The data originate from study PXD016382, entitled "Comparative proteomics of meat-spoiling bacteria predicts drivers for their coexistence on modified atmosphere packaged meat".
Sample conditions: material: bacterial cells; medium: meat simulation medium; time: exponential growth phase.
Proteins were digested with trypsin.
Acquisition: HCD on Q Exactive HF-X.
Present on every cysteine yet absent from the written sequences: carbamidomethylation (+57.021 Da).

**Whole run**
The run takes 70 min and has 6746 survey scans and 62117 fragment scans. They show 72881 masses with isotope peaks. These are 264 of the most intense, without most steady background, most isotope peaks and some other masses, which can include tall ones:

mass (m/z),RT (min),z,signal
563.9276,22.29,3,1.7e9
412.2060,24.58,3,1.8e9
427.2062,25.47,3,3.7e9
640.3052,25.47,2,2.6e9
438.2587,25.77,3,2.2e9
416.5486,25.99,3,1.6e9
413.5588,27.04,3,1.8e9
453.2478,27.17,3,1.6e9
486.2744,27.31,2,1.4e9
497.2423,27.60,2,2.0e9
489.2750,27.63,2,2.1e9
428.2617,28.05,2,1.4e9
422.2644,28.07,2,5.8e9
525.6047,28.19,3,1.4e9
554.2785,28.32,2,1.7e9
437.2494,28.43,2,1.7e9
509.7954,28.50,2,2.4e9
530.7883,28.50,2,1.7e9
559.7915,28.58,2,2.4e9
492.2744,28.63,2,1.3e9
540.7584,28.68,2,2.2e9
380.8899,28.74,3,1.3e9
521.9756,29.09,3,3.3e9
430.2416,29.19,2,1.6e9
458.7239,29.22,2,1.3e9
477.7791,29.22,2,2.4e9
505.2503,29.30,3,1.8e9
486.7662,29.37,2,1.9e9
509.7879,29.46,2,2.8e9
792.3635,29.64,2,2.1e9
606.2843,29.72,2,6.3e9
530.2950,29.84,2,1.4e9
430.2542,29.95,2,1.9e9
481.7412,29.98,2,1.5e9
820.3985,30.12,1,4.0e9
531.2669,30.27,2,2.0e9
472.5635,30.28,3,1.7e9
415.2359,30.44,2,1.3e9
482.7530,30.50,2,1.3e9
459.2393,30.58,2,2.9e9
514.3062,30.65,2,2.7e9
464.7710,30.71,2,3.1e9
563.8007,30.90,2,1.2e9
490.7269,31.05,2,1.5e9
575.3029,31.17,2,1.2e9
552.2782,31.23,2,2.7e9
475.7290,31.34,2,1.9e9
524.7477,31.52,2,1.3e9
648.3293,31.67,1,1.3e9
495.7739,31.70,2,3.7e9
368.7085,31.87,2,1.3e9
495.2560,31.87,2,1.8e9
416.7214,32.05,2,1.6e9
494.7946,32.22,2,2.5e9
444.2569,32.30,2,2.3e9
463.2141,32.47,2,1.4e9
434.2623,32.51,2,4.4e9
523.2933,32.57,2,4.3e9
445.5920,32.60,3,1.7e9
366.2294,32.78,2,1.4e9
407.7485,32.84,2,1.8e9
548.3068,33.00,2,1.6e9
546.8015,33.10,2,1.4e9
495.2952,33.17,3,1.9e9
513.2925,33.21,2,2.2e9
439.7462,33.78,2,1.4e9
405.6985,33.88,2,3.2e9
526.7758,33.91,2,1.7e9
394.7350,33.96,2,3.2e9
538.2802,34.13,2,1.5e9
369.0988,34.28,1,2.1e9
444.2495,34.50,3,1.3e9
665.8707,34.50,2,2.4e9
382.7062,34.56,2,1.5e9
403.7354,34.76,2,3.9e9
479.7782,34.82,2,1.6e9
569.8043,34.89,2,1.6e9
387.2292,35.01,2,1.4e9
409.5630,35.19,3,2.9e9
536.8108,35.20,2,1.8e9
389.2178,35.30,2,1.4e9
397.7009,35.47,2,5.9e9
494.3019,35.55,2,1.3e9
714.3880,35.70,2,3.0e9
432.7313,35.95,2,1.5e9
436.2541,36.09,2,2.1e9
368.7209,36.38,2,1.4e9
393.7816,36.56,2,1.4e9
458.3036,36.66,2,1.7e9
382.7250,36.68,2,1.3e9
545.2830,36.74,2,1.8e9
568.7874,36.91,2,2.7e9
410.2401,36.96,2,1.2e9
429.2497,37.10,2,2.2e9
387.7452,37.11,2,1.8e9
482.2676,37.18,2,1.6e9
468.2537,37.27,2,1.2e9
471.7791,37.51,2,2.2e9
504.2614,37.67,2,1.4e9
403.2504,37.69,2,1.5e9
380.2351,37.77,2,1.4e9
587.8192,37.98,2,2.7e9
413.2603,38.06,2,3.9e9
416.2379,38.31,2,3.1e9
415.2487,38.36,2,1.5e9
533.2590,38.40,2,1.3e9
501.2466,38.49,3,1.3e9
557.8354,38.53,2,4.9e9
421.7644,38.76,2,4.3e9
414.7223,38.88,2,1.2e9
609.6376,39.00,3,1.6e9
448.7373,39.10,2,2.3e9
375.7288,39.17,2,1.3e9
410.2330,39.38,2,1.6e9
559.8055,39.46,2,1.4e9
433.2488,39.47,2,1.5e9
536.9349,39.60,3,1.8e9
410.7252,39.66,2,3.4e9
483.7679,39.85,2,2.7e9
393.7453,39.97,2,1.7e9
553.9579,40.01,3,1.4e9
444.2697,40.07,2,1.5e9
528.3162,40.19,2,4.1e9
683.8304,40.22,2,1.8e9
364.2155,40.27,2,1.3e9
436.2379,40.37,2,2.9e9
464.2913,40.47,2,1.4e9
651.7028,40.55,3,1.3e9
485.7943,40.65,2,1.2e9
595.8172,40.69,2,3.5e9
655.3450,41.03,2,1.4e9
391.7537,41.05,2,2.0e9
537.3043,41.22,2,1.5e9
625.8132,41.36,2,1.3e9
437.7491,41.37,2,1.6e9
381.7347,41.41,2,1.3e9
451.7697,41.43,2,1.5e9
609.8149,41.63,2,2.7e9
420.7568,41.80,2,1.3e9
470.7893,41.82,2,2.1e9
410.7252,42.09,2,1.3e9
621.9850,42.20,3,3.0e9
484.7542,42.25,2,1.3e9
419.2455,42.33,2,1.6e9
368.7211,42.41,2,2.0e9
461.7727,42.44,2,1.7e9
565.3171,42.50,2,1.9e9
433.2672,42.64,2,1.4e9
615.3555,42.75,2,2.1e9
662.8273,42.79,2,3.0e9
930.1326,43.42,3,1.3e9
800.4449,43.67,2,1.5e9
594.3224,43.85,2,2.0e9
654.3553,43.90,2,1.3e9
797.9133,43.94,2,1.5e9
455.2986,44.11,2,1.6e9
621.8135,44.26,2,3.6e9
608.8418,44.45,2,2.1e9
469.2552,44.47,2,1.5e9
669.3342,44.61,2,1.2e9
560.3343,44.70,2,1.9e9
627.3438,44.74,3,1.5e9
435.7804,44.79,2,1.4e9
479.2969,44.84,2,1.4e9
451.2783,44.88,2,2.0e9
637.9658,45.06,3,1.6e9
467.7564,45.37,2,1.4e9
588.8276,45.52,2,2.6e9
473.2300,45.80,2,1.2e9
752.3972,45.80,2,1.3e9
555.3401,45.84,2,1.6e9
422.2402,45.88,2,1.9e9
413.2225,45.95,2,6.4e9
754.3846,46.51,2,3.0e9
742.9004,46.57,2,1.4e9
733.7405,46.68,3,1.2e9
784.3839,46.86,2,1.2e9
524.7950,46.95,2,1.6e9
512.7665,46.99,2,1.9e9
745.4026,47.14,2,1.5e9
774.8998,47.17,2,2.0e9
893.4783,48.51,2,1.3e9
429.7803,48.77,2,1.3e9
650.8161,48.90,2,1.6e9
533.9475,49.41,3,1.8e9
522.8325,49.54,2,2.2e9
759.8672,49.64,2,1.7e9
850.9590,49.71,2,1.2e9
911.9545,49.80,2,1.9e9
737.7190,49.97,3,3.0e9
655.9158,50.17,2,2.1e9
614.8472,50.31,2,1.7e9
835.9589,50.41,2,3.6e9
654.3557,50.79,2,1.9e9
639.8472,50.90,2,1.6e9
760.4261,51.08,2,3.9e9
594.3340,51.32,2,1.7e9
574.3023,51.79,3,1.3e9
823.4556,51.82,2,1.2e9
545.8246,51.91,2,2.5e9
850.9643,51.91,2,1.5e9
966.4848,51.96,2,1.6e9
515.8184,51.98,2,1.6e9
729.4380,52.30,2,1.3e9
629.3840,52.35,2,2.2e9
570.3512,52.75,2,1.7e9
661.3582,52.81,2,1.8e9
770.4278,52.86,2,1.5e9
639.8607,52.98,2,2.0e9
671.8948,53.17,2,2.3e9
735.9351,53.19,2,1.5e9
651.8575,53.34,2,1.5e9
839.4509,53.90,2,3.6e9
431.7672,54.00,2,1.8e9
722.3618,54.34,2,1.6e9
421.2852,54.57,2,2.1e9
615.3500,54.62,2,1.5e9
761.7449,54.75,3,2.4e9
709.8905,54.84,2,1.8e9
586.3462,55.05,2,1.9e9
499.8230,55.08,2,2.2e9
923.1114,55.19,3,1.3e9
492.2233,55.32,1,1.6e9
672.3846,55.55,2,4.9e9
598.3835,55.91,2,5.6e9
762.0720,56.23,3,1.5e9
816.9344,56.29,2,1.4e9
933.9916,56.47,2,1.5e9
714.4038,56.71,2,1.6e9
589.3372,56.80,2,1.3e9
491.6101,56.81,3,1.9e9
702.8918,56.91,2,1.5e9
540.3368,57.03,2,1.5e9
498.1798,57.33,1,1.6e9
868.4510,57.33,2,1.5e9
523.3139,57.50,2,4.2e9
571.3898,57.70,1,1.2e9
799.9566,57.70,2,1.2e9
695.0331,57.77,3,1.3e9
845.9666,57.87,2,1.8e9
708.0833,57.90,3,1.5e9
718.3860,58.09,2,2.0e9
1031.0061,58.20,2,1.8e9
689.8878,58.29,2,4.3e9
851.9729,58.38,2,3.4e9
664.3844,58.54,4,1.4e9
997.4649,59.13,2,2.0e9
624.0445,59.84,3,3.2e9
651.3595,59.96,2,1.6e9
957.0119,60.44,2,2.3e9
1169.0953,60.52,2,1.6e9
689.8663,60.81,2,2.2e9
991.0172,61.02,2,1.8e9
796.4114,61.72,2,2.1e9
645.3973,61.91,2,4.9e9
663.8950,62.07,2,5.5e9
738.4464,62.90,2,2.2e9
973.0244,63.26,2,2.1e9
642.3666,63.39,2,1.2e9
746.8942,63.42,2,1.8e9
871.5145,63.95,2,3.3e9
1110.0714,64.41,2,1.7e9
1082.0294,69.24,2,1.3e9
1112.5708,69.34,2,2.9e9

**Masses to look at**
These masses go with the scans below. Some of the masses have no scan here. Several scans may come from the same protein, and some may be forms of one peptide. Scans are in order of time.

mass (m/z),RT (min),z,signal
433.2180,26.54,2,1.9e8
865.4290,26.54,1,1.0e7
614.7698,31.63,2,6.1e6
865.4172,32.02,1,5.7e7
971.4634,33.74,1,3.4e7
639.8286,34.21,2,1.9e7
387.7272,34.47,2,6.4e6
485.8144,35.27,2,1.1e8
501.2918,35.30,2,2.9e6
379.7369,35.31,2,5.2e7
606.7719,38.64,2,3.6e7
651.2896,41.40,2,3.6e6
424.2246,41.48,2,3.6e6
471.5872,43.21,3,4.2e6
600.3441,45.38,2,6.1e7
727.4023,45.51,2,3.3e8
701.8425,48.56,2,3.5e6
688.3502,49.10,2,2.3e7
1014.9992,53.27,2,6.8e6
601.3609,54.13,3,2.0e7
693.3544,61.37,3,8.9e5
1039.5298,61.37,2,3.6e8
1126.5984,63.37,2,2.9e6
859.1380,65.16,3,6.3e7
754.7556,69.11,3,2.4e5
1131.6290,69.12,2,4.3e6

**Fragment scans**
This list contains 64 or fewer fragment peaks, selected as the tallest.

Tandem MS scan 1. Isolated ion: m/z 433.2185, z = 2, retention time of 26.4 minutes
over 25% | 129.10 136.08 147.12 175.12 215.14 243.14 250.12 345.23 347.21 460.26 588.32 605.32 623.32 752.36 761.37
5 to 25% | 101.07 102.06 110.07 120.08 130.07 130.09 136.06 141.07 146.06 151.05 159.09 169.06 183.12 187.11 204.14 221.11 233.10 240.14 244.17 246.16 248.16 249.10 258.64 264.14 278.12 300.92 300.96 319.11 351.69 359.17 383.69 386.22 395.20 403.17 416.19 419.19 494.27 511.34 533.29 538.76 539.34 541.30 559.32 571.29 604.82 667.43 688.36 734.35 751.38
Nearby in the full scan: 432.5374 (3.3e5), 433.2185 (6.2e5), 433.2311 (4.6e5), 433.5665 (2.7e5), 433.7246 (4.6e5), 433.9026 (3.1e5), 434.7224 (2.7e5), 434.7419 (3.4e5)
What it could be:
* NYQDAVR, 98%
Peak labels:
mz,ion
588.32,y5
250.12,a2
136.08,Y immonium
175.12,y1
460.26,y4
345.23,y3
571.29,y5-NH3
101.07,Q immonium
751.38,y6
278.12,b2

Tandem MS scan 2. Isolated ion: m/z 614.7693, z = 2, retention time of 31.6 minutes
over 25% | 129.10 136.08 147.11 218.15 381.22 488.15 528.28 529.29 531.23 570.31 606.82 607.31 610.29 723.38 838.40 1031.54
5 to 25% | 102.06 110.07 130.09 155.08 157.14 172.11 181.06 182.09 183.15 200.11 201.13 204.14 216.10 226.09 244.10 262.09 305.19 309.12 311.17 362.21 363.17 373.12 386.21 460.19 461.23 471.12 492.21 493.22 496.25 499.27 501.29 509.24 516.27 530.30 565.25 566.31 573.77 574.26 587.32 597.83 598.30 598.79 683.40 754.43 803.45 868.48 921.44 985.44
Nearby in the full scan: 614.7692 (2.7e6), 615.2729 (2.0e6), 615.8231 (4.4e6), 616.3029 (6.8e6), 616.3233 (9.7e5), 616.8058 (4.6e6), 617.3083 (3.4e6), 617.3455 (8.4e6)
What it could be:
* ENM(+15.99)DLNDYAK, 99%
Peak labels:
mz,ion
610.29,y5
129.10,y1-H2O
136.08,Y immonium
147.11,y1
838.40,y7
723.38,y6
488.15,b4-H2O
218.15,y2
381.22,y3
373.12,b3-H2O
496.25,y4
130.09,y1-NH3
226.09,b2-H2O
985.44,y8
461.23,y8-CH4SO++
102.06,a1
244.10,b2
493.22,y8++
201.13,y2-NH3
216.10,a2

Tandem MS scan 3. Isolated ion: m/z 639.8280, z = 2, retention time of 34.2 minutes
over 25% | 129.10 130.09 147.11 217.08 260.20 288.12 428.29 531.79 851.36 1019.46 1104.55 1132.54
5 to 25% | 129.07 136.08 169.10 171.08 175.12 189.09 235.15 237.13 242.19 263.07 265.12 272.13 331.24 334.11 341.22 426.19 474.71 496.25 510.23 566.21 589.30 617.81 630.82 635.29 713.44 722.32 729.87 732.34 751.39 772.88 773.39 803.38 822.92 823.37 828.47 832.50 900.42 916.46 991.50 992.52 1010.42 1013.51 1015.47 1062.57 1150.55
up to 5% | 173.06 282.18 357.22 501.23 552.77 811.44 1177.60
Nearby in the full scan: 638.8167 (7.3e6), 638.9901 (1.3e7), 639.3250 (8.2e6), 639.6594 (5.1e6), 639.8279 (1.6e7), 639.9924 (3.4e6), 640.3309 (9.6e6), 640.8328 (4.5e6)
What it could be:
* TDAYDREPALK, 99%
Peak labels:
mz,ion
531.79,y9++
147.11,y1
1019.46,b9
1132.54,b10
129.10,y1-H2O
217.08,b2
428.29,y4
130.09,y1-NH3
260.20,y2
851.36,b7
288.12,b3
1104.55,a10
1062.57,y9
136.08,Y immonium
630.82,precursor-H2O++
589.30,y10++
713.44,y6
189.09,a2
828.47,y7
823.37,a7
510.23,b9++
242.19,y2-H2O
722.32,b6
169.10,int PA
474.71,b8++
331.24,y3
566.21,b5
426.19,b7++
282.18,int PAL
811.44,y7-NH3
357.22,y6++
1177.60,y10
501.23,b9-H2O++

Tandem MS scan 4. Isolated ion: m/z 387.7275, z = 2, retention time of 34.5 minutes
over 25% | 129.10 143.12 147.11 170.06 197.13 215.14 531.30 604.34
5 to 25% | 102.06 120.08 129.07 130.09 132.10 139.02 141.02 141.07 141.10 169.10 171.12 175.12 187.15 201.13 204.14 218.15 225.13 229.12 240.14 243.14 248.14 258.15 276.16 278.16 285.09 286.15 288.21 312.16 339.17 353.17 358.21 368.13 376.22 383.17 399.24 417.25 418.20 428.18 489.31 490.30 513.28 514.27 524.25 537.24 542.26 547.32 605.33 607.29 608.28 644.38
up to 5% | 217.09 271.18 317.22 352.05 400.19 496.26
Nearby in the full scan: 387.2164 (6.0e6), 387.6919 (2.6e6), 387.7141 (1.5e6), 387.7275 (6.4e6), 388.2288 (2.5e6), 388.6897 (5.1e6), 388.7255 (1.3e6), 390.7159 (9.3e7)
What it could be:
* GLDIGTAK, 98%
Peak labels:
mz,ion
143.12,a2
604.34,y6
147.11,y1
129.10,y1-H2O
130.09,y1-NH3
201.13,y2-NH3
258.15,a3
171.12,b2
376.22,y4
489.31,y5
286.15,b3
218.15,y2
358.21,y4-H2O

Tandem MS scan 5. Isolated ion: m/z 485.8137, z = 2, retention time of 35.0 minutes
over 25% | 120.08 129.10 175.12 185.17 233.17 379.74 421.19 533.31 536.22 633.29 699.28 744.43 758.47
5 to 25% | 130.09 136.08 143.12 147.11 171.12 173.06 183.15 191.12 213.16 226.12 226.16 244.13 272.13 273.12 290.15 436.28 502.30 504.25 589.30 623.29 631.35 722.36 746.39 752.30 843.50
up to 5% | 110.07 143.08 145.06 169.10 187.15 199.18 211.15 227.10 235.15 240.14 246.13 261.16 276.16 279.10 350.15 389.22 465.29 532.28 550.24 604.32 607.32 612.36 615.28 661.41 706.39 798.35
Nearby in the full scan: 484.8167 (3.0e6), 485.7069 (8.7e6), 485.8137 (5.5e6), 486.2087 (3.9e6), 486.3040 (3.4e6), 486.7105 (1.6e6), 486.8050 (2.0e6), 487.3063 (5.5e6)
What it could be:
* VLPKPAAFK, 98%
Peak labels:
mz,ion
129.10,y1-H2O
533.31,y5
185.17,a2
120.08,F immonium
758.47,y7
379.74,y7++
147.11,y1
213.16,b2
130.09,y1-NH3
436.28,y8++
612.36,int PKPAAF
211.15,b4-NH3++
240.14,int PAA
465.29,int PKPAA
661.41,y6

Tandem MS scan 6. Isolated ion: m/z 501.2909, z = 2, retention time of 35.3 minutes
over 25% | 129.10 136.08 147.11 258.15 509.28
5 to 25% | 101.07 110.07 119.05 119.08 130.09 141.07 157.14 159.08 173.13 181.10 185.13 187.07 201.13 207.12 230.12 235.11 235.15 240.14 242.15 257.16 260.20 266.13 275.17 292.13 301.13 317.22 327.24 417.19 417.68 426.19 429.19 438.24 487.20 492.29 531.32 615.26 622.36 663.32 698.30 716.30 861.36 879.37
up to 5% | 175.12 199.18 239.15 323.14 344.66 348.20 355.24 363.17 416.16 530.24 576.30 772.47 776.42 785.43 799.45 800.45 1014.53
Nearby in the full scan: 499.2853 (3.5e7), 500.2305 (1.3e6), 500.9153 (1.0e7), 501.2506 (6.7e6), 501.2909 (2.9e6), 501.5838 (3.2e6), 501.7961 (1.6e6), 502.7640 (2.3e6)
What it could be:
* QTQLPSSLK, 65%
* something else, 35%
Peak labels:
mz,ion
147.11,y1
129.10,y1-H2O
101.07,a1
130.09,y1-NH3
230.12,b2
531.32,y5
260.20,y2
772.47,y7
Further peaks fit a co-eluting peptide: ADYHQTYLAYQK, charge 3, m/z 500.92; its peaks: b2 187.07, y2 275.17, y3 438.24, y4 509.28, b5 615.26, y5 622.36, y6 785.43, b7 879.37, y8 1014.53

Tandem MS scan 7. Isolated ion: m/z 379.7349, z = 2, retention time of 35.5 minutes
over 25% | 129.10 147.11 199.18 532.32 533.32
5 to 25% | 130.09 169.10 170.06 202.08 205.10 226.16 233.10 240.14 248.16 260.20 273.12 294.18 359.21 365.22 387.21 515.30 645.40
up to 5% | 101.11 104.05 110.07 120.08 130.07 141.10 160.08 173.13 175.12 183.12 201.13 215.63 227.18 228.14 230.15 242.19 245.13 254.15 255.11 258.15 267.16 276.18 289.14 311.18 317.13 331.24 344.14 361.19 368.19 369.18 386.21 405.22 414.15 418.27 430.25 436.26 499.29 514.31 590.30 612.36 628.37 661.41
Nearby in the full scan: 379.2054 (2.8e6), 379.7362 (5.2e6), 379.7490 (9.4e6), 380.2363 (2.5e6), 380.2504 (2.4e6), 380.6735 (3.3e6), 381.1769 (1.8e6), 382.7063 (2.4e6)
Against scan 5, this peptide measures about 212.16 Da lighter. The peaks in common include scan 5's y1, y5 and y6.
What it could be:
* PKPAAFK, 99%
Peak labels:
mz,ion
129.10,y1-H2O
533.32,y5
147.11,y1
240.14,int PAA
226.16,b2
130.09,y1-NH3
294.18,y2
387.21,int PAAF
365.22,y3
436.26,y4
661.41,y6
120.08,F immonium
267.16,y5++
612.36,b6
276.18,y2-H2O
101.11,K immonium

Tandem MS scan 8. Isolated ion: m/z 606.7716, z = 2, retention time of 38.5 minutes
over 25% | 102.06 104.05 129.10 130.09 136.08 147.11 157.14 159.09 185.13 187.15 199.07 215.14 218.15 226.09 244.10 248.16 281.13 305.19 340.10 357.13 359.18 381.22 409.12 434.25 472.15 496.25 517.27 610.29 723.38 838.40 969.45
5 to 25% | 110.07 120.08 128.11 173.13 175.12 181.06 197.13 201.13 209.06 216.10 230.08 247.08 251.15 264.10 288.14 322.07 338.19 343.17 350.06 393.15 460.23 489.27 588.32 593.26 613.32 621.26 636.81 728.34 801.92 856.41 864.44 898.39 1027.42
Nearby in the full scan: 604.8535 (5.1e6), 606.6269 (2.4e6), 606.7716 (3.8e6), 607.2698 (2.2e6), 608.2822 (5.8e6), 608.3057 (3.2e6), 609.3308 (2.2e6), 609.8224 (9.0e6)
Compared with scan 2, the neutral mass is about 16.00 Da lighter. Shared peaks include that scan's b2, y1, y2, y3, y4, y5, y6 and y7. Shifted by that mass: scan 2's y8 to 969.45.
What it could be:
* ENMDLNDYAK, 99%
Peak labels:
mz,ion
838.40,y7
723.38,y6
147.11,y1
610.29,y5
129.10,y1-H2O
226.09,b2-H2O
104.05,M immonium
244.10,b2
969.45,y8
381.22,y3
136.08,Y immonium
218.15,y2
130.09,y1-NH3
496.25,y4
102.06,a1
357.13,b3-H2O
472.15,b4-H2O
216.10,a2
343.17,int DLN
201.13,y2-NH3
247.08,int MD
230.08,int ND
393.15,int NDY
593.26,y5-NH3

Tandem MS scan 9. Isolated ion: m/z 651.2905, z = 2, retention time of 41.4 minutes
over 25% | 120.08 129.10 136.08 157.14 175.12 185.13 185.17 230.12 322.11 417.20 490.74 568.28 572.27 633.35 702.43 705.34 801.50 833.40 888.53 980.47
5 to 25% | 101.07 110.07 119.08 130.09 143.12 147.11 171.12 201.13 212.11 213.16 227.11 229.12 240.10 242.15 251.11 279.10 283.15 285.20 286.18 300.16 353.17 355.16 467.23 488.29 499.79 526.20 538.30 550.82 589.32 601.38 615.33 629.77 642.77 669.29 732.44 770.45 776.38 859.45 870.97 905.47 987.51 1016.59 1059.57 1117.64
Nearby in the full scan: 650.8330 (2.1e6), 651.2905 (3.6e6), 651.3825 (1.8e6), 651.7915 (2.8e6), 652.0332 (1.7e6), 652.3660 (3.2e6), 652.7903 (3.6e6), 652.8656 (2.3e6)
What it could be:
* (+43.01)-DYFGAHTYER, 80%
* something else, 20%
Peak labels:
mz,ion
136.08,Y immonium
833.40,y7
120.08,F immonium
705.34,y5
322.11,b2
490.74,y8++
980.47,y8
568.28,y4
175.12,y1
417.20,y7++
572.27,y9++
353.17,y5++
776.38,y6
110.07,H immonium
467.23,y3
642.77,precursor-NH3++
526.20,b4

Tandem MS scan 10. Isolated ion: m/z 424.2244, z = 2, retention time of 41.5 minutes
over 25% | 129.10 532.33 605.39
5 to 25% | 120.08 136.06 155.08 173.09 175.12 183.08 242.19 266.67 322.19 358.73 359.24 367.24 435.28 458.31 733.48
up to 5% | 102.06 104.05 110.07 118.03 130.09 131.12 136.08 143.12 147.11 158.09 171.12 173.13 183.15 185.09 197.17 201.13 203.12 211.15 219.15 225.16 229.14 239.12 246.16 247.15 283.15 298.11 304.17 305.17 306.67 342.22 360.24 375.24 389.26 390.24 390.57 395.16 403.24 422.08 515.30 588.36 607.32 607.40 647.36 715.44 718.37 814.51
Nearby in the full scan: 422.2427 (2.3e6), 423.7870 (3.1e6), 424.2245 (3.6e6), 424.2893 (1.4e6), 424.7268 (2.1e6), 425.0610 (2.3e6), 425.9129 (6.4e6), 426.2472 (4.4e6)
What it could be:
* EADPLFR, 99%
Peak labels:
mz,ion
532.33,y4
266.67,y4++
175.12,y1
322.19,y2
120.08,F immonium
435.28,y3
183.08,b2-H2O
173.09,a2
647.36,y5
395.16,b4-H2O
298.11,b3-H2O
102.06,a1
158.09,y1-NH3
515.30,y4-NH3
305.17,y2-NH3
Further peaks fit a co-eluting peptide: IKFVLAR, charge 2, m/z 423.79; its peaks: b2 242.19, y2 246.16, y3 359.24, b3 389.26, y4 458.31, y5 605.39, y6 733.48

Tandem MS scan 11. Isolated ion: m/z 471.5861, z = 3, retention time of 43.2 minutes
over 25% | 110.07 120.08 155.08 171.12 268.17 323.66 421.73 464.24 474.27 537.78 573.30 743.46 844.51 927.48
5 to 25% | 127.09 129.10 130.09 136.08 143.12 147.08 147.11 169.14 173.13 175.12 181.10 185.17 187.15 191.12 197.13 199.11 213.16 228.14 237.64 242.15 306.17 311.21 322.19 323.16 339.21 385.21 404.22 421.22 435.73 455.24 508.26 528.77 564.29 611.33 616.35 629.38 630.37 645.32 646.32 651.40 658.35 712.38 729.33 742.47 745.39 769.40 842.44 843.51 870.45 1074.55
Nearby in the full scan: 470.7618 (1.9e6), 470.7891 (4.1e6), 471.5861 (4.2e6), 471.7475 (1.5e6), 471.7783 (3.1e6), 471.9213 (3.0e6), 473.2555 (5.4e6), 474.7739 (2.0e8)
What it could be:
* PGLAFGTGTHPTTR, 99%
Peak labels:
mz,ion
474.27,y4
155.08,b2
110.07,H immonium
120.08,F immonium
537.78,y10++
171.12,int GL
268.17,b3
573.30,y11++
464.24,y9++
927.48,y9
611.33,y5
769.40,y7
175.12,y1
199.11,int PT
143.12,int GL-CO
242.15,int GLA
127.09,a2
339.21,b4
658.35,y13++
435.73,y8++
528.77,y10-H2O++
306.17,y5++
455.24,y9-H2O++
385.21,y7++
1074.55,y10
181.10,int PT-H2O
311.21,a4
870.45,y8
564.29,y11-H2O++
237.64,y4++
712.38,y6

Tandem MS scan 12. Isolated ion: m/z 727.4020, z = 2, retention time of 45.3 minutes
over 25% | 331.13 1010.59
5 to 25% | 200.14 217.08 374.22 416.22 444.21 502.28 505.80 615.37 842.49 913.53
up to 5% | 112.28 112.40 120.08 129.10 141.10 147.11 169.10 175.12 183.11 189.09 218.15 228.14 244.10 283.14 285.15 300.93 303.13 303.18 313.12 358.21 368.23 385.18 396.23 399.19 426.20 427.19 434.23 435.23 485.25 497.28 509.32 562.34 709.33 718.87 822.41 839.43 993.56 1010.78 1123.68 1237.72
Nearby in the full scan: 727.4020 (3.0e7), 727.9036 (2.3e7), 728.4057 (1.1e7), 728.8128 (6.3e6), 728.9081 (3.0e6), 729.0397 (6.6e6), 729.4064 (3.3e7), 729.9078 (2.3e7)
What it could be:
* SENLPANLIQAQR, 99%
Peak labels:
mz,ion
1010.59,y9
331.13,b3
217.08,b2
505.80,y9++
416.22,a4
200.14,int NL-CO
444.21,b4
502.28,y4
615.37,y5
913.53,y8
842.49,y7
374.22,y3
189.09,a2
175.12,y1
303.13,a3
228.14,int NL
993.56,y9-NH3
303.18,y2
1123.68,y10
562.34,y10++
283.14,int PAN
169.10,int PA
313.12,b3-H2O
396.23,int NLPA
427.19,b4-NH3
497.28,y9-NH3++
709.33,b7-NH3
509.32,int PANLI
1237.72,y11
426.20,b4-H2O
244.10,int EN
822.41,b8-NH3
485.25,y4-NH3
141.10,int PA-CO

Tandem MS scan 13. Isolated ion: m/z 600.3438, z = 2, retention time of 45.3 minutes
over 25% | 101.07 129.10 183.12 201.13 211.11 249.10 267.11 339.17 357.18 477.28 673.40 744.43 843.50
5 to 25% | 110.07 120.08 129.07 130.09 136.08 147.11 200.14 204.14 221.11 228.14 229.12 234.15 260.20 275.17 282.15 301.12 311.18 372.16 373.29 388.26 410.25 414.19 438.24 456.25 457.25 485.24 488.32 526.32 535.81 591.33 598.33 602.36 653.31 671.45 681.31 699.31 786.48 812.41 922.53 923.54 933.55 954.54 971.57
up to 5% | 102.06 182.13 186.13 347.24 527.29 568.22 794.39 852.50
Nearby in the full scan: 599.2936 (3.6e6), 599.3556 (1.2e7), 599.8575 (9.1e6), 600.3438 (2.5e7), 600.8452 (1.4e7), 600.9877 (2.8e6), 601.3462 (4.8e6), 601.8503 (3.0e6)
What it could be:
* EVQVAANDLLK, 99%
Peak labels:
mz,ion
744.43,y7
339.17,b3-H2O
129.10,y1-H2O
201.13,a2
843.50,y8
673.40,y6
101.07,Q immonium
477.28,y9-H2O++
211.11,b2-H2O
357.18,b3
147.11,y1
228.14,int VQ
602.36,y5
229.12,b2
971.57,y9
954.54,y9-NH3
200.14,int VQ-CO
438.24,b4-H2O
130.09,y1-NH3
373.29,y3
260.20,y2
372.16,int AAND
488.32,y4
456.25,b4
301.12,int AND
598.33,b6
527.29,b5
102.06,a1
Further peaks fit a co-eluting peptide: EHFDGLIIAGK, charge 2, m/z 600.33; its peaks: y2 204.14, b2 267.11, y3 275.17, y4 388.26, y7 671.45, b6 699.31, y8 786.48, b7 812.41, y9 933.55

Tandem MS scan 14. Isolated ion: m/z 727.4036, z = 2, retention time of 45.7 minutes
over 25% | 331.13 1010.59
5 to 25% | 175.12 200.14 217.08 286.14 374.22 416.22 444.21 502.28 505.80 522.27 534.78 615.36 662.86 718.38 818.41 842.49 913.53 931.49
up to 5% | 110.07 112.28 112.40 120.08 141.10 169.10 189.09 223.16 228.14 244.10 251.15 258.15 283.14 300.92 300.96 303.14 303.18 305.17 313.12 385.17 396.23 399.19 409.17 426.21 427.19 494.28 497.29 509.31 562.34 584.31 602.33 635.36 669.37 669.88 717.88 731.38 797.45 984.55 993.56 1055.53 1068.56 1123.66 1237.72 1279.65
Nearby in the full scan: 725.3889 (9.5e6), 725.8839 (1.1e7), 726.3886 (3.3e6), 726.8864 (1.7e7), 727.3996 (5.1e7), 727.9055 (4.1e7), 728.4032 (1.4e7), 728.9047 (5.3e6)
The same precursor as scan 12 and at about the same time. Recurring here: scan 12's y5, y7, y8, y9, y9++, y10, y10++ and y11.
What it could be:
* SENLPANLIQAQR, 99%
Peak labels:
mz,ion
1010.59,y9
331.13,b3
217.08,b2
505.80,y9++
200.14,int NL-CO
416.22,a4
502.28,y4
175.12,y1
444.21,b4
615.36,y5
913.53,y8
842.49,y7
374.22,y3
189.09,a2
993.56,y9-NH3
303.14,a3
1123.66,y10
228.14,int NL
313.12,b3-H2O
562.34,y10++
283.14,int PAN
396.23,int NLPA
303.18,y2
1237.72,y11
169.10,int PA
244.10,int EN
427.19,b4-NH3
497.29,y9-NH3++
509.31,int PANLI
426.21,b4-H2O
141.10,int PA-CO

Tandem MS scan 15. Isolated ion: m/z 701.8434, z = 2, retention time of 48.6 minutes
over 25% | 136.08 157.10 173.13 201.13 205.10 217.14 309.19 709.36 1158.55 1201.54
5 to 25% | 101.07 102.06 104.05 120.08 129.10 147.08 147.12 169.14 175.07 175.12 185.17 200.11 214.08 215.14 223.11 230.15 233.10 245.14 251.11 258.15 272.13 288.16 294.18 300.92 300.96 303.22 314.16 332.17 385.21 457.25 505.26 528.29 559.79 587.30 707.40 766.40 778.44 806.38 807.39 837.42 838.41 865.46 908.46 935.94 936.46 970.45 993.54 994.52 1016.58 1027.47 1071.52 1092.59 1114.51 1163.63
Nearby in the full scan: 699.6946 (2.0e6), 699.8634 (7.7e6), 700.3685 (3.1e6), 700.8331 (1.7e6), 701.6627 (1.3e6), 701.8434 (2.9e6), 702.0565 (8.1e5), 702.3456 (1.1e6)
What it could be:
* IMSYAQGFAQMR, 50%
* LMSYAQGFAQMR, 50%
Mass alone cannot separate the I and L versions.
Peak labels, assuming the first:
mz,ion
217.14,a2
1158.55,y10
709.36,y6
136.08,Y immonium
908.46,y8
837.42,y7
245.14,b2
175.12,y1
120.08,F immonium
1071.52,y9
101.07,Q immonium
332.17,b3
505.26,y4
104.05,M immonium
314.16,b3-H2O

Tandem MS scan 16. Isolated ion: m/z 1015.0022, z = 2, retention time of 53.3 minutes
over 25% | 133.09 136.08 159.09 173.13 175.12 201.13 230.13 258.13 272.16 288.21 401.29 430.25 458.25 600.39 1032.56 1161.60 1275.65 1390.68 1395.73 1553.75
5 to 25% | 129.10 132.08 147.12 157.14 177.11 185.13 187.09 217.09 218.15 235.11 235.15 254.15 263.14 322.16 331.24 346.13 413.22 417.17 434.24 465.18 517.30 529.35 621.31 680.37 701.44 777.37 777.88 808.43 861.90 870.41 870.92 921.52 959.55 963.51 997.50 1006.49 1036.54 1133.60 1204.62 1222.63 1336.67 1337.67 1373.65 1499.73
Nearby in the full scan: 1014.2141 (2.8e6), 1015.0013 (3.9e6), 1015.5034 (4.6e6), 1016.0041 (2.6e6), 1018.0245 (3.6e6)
What it could be:
* IASEEYNWDLQYGEIAK, 90%
Peak labels:
mz,ion
159.09,W immonium
272.16,b3
201.13,y2-NH3
136.08,Y immonium
1036.54,y9
680.37,y6
517.30,y5
1337.67,y11 isotope
1336.67,y11
1222.63,y10
346.13,int SEE
1499.73,y12
147.12,y1
185.13,b2
218.15,y2
808.43,y7
921.52,y8
331.24,y3
417.17,int ASEE
129.10,y1-H2O
157.14,a2
1204.62,y10-H2O
254.15,b3-H2O
870.41,y14-H2O++

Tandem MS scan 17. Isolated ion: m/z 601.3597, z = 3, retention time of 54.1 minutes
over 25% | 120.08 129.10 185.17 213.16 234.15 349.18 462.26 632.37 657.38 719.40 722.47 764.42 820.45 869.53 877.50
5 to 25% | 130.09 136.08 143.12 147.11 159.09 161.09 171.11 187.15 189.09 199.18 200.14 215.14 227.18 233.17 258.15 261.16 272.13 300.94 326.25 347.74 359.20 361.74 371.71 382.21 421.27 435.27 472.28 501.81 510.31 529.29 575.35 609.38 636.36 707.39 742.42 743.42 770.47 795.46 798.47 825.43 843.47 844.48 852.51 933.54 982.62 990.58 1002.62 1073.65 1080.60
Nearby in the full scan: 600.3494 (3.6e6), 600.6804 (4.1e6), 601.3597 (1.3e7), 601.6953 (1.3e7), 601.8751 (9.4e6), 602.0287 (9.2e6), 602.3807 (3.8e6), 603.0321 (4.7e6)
What it could be:
* VLKPNGLFITSGIIDSK, 99%
Peak labels:
mz,ion
820.45,y8
129.10,y1-H2O
120.08,F immonium
719.40,y7
632.37,y6
869.53,b8
213.16,b2
185.17,a2
234.15,y2
722.47,b7
349.18,y3
462.26,y4
933.54,y9
233.17,int LF-CO
147.11,y1
609.38,b6
171.11,int GL
575.35,y5
529.29,int PNGLF
382.21,int PNGL
258.15,int SGI
199.18,int II-CO
215.14,int IT
982.62,b9
187.15,int IT-CO
1080.60,y10
359.20,int ITSG
143.12,int GL-CO
261.16,int LF
161.09,int TS-CO
227.18,int II
361.74,b7++
189.09,int TS
130.09,y1-NH3
795.46,y15++
852.51,b8-NH3
435.27,b8++
Further peaks fit a co-eluting peptide: IVILGAGYAGLR, charge 2, m/z 601.88; its peaks: b3 326.25, y6 636.36, y7 707.39, y8 764.42, y9 877.50, y10 990.58

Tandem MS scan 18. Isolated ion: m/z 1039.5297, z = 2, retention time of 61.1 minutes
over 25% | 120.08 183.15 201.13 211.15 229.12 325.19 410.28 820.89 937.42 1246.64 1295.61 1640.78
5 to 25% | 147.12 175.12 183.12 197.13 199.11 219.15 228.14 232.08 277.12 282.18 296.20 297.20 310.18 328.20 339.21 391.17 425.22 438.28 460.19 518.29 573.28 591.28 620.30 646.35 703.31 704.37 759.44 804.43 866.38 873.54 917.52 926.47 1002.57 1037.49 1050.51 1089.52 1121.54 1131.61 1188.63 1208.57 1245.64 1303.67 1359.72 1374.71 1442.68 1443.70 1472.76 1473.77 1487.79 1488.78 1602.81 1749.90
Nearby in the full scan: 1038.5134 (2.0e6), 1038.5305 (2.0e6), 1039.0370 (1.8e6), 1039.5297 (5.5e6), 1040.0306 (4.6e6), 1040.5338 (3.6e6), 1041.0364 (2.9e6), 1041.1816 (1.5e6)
What it could be:
* AGVPIPTFSSAIAYYDSYR, 99%
Peak labels:
mz,ion
1640.78,y14
820.89,y14++
325.19,b4
937.42,y7
1295.61,y11
120.08,F immonium
410.28,a5
438.28,b5
425.22,y3
866.38,y6
1208.57,y10
1050.51,y8
591.28,int PTFSSA
1442.68,y12
228.14,b3
1121.54,y9
297.20,a4
703.31,y5
175.12,y1
Further peaks fit a co-eluting peptide: EVVFENLDEELLQEELK, charge 2, m/z 1038.54; its peaks: y1 147.12, b2 229.12, y5 646.35, y6 759.44, y10 1245.64, y12 1472.76

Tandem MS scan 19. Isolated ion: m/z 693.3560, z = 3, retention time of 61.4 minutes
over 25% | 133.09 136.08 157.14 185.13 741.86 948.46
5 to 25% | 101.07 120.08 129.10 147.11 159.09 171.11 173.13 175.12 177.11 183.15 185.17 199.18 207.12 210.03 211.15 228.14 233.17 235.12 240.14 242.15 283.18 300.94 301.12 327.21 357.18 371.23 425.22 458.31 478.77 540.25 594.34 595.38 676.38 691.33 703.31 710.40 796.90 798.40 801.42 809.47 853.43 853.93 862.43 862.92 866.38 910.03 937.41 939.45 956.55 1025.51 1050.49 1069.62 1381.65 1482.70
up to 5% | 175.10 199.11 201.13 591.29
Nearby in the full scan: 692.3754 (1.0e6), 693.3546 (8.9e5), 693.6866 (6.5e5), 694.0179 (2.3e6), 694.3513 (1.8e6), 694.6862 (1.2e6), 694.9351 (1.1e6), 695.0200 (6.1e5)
The same neutral mass as scan 18, in a different charge state and at about the same time. Recurring here: scan 18's b3, y1, y3, y5, y6, y7 and y8.
What it could be:
* AGVPIPTFSSAIAYYDSYR, 90%
Peak labels:
mz,ion
136.08,Y immonium
937.41,y7
703.31,y5
120.08,F immonium
866.38,y6
175.12,y1
540.25,y4
425.22,y3
101.07,a2
228.14,b3
1050.49,y8

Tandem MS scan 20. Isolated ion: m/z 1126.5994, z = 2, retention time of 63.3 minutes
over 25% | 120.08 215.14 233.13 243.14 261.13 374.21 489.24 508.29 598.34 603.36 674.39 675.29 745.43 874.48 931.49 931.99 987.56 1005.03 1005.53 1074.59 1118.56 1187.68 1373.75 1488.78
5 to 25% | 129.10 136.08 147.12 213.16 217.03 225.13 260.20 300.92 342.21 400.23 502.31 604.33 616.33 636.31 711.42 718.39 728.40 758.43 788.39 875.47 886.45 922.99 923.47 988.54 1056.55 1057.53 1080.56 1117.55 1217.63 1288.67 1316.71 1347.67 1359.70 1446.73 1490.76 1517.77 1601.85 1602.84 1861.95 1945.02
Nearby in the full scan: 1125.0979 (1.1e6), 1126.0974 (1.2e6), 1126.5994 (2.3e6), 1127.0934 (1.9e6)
What it could be:
* ELFPYLDGELSLEAATNQIK at M+1, 99%
Peak labels:
mz,ion
931.99,y17++ isotope
931.49,y17++
489.24,int PYLD
243.14,b2
1074.59,y10
261.13,int PY
120.08,F immonium
874.48,y8
233.13,int PY-CO
1488.78,y14
215.14,a2
745.43,y7
1005.53,y18++ isotope
1187.68,y11
1373.75,y13
603.36,y5
674.39,y6
374.21,int PYL
987.56,y9
1005.03,y18++
1601.85,y15
502.31,y4
147.12,y1
728.40,y7-NH3
1359.70,b12-H2O
922.99,y17-NH3++
260.20,y2
136.08,Y immonium
225.13,b2-H2O
129.10,y1-H2O

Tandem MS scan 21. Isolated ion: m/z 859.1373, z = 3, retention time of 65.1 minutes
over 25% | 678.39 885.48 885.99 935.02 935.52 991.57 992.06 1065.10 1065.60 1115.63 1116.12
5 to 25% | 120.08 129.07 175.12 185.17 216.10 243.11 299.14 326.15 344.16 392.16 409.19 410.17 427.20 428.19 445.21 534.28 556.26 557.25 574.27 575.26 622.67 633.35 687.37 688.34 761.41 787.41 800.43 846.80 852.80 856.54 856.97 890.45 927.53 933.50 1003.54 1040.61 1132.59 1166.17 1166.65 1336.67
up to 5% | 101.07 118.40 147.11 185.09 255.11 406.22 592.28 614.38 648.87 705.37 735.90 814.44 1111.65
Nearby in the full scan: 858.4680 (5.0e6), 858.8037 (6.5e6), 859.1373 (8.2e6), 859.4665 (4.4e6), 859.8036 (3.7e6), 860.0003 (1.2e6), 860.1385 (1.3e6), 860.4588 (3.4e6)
What it could be:
* KDTVLEQLLAQGFEIEQVQQMK, 90%
Peak labels:
mz,ion
890.45,y7
927.53,b8
120.08,F immonium
1003.54,y8
761.41,y6
534.28,y4
1040.61,b9
1132.59,y9
1336.67,y11
633.35,y5
1111.65,b10
147.11,y1
814.44,b7
101.07,Q immonium
406.22,y3
648.87,b12++
Further peaks fit a co-eluting peptide: AGNTTFIVGIEDERVDEVLNLIR, charge 3, m/z 858.47; its peaks: b2 129.07, y1 175.12, b3 243.11, b4 344.16, b5 445.21, b7 705.37, y7 856.54

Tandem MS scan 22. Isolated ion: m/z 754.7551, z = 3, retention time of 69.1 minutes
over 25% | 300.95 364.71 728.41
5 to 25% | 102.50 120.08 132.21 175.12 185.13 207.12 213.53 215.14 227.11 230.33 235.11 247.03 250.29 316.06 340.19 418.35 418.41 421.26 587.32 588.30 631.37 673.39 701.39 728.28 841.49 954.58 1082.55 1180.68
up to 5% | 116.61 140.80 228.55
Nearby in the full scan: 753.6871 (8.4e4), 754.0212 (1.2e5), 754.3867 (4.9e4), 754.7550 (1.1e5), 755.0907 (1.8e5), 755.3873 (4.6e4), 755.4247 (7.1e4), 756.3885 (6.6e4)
What it could be:
* AYFPETIFLPEILPSIQQR, 90%
Peak labels:
mz,ion
728.41,y6
364.71,y6++
235.11,b2
120.08,F immonium
227.11,int PE
1180.68,y10
207.12,a2
841.49,y7
340.19,int LPE
701.39,int PETIFL
215.14,int TI
954.58,y8
1082.55,b9
421.26,y7++
631.37,y5
175.12,y1

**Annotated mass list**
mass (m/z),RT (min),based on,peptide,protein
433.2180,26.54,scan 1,NYQDAVR,"6-phosphogluconate dehydrogenase, decarboxylating (A0A2R8A235)"
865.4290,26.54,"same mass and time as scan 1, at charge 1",NYQDAVR,"6-phosphogluconate dehydrogenase, decarboxylating (A0A2R8A235)"
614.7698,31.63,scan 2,ENM(+15.99)DLNDYAK,prmA
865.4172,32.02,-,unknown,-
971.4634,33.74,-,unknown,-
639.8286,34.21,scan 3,TDAYDREPALK,"6-phosphogluconate dehydrogenase, decarboxylating (A0A2R8A235)"
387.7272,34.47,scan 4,GLDIGTAK,miaA
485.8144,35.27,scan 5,VLPKPAAFK,"6-phosphogluconate dehydrogenase, decarboxylating (A0A2R8A235)"
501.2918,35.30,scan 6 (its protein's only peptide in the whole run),QTQLPSSLK (uncertain),"Alpha/beta hydrolase (A0A7Z8CYG4), if the peptide is right (rests on one peptide)"
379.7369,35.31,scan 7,PKPAAFK,"6-phosphogluconate dehydrogenase, decarboxylating (A0A2R8A235)"
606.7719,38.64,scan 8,ENMDLNDYAK,prmA
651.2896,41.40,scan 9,(+43.01)-DYFGAHTYER (uncertain),"6-phosphogluconate dehydrogenase, decarboxylating (A0A2R8A235), if the peptide is right"
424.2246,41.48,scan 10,EADPLFR,miaA
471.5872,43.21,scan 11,PGLAFGTGTHPTTR,prmA
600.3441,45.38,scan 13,EVQVAANDLLK,prmA
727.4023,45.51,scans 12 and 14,SENLPANLIQAQR,"6-phosphogluconate dehydrogenase, decarboxylating (A0A2R8A235)"
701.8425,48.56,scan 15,IMSYAQGFAQMR (I or L uncertain),"6-phosphogluconate dehydrogenase, decarboxylating (A0A2R8A235)"
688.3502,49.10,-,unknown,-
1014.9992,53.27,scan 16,IASEEYNWDLQYGEIAK,"6-phosphogluconate dehydrogenase, decarboxylating (A0A2R8A235)"
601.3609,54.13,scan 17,VLKPNGLFITSGIIDSK,prmA
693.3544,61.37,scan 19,AGVPIPTFSSAIAYYDSYR,"6-phosphogluconate dehydrogenase, decarboxylating (A0A2R8A235)"
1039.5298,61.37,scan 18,AGVPIPTFSSAIAYYDSYR,"6-phosphogluconate dehydrogenase, decarboxylating (A0A2R8A235)"
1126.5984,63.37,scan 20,ELFPYLDGELSLEAATNQIK at M+1,miaA
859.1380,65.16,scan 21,KDTVLEQLLAQGFEIEQVQQMK,prmA
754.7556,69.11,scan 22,AYFPETIFLPEILPSIQQR,prmA
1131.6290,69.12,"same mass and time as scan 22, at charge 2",AYFPETIFLPEILPSIQQR,prmA

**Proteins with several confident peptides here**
- Scans 1, 3, 5, 7, 12, 14, 15, 16, 18 and 19: 8 peptides of 6-phosphogluconate dehydrogenase, decarboxylating (CKN69_12565, A0A2R8A235). These scans cover residues 304-312, 333-361, 378-388, 402-408 and 417-448 of its 475 residues. Scan 9 may belong here too.
- Scans 2, 8, 11, 13, 17, 21 and 22: 6 peptides of Ribosomal protein L11 methyltransferase (prmA, A0AAW8RA66). These scans cover residues 66-84, 150-163, 216-236 and 264-302 of its 316 residues.
- Scans 4, 10 and 20: 3 peptides of tRNA dimethylallyltransferase (miaA, A0AAW8RB22). These scans cover residues 36-43, 115-121 and 241-260 of its 306 residues.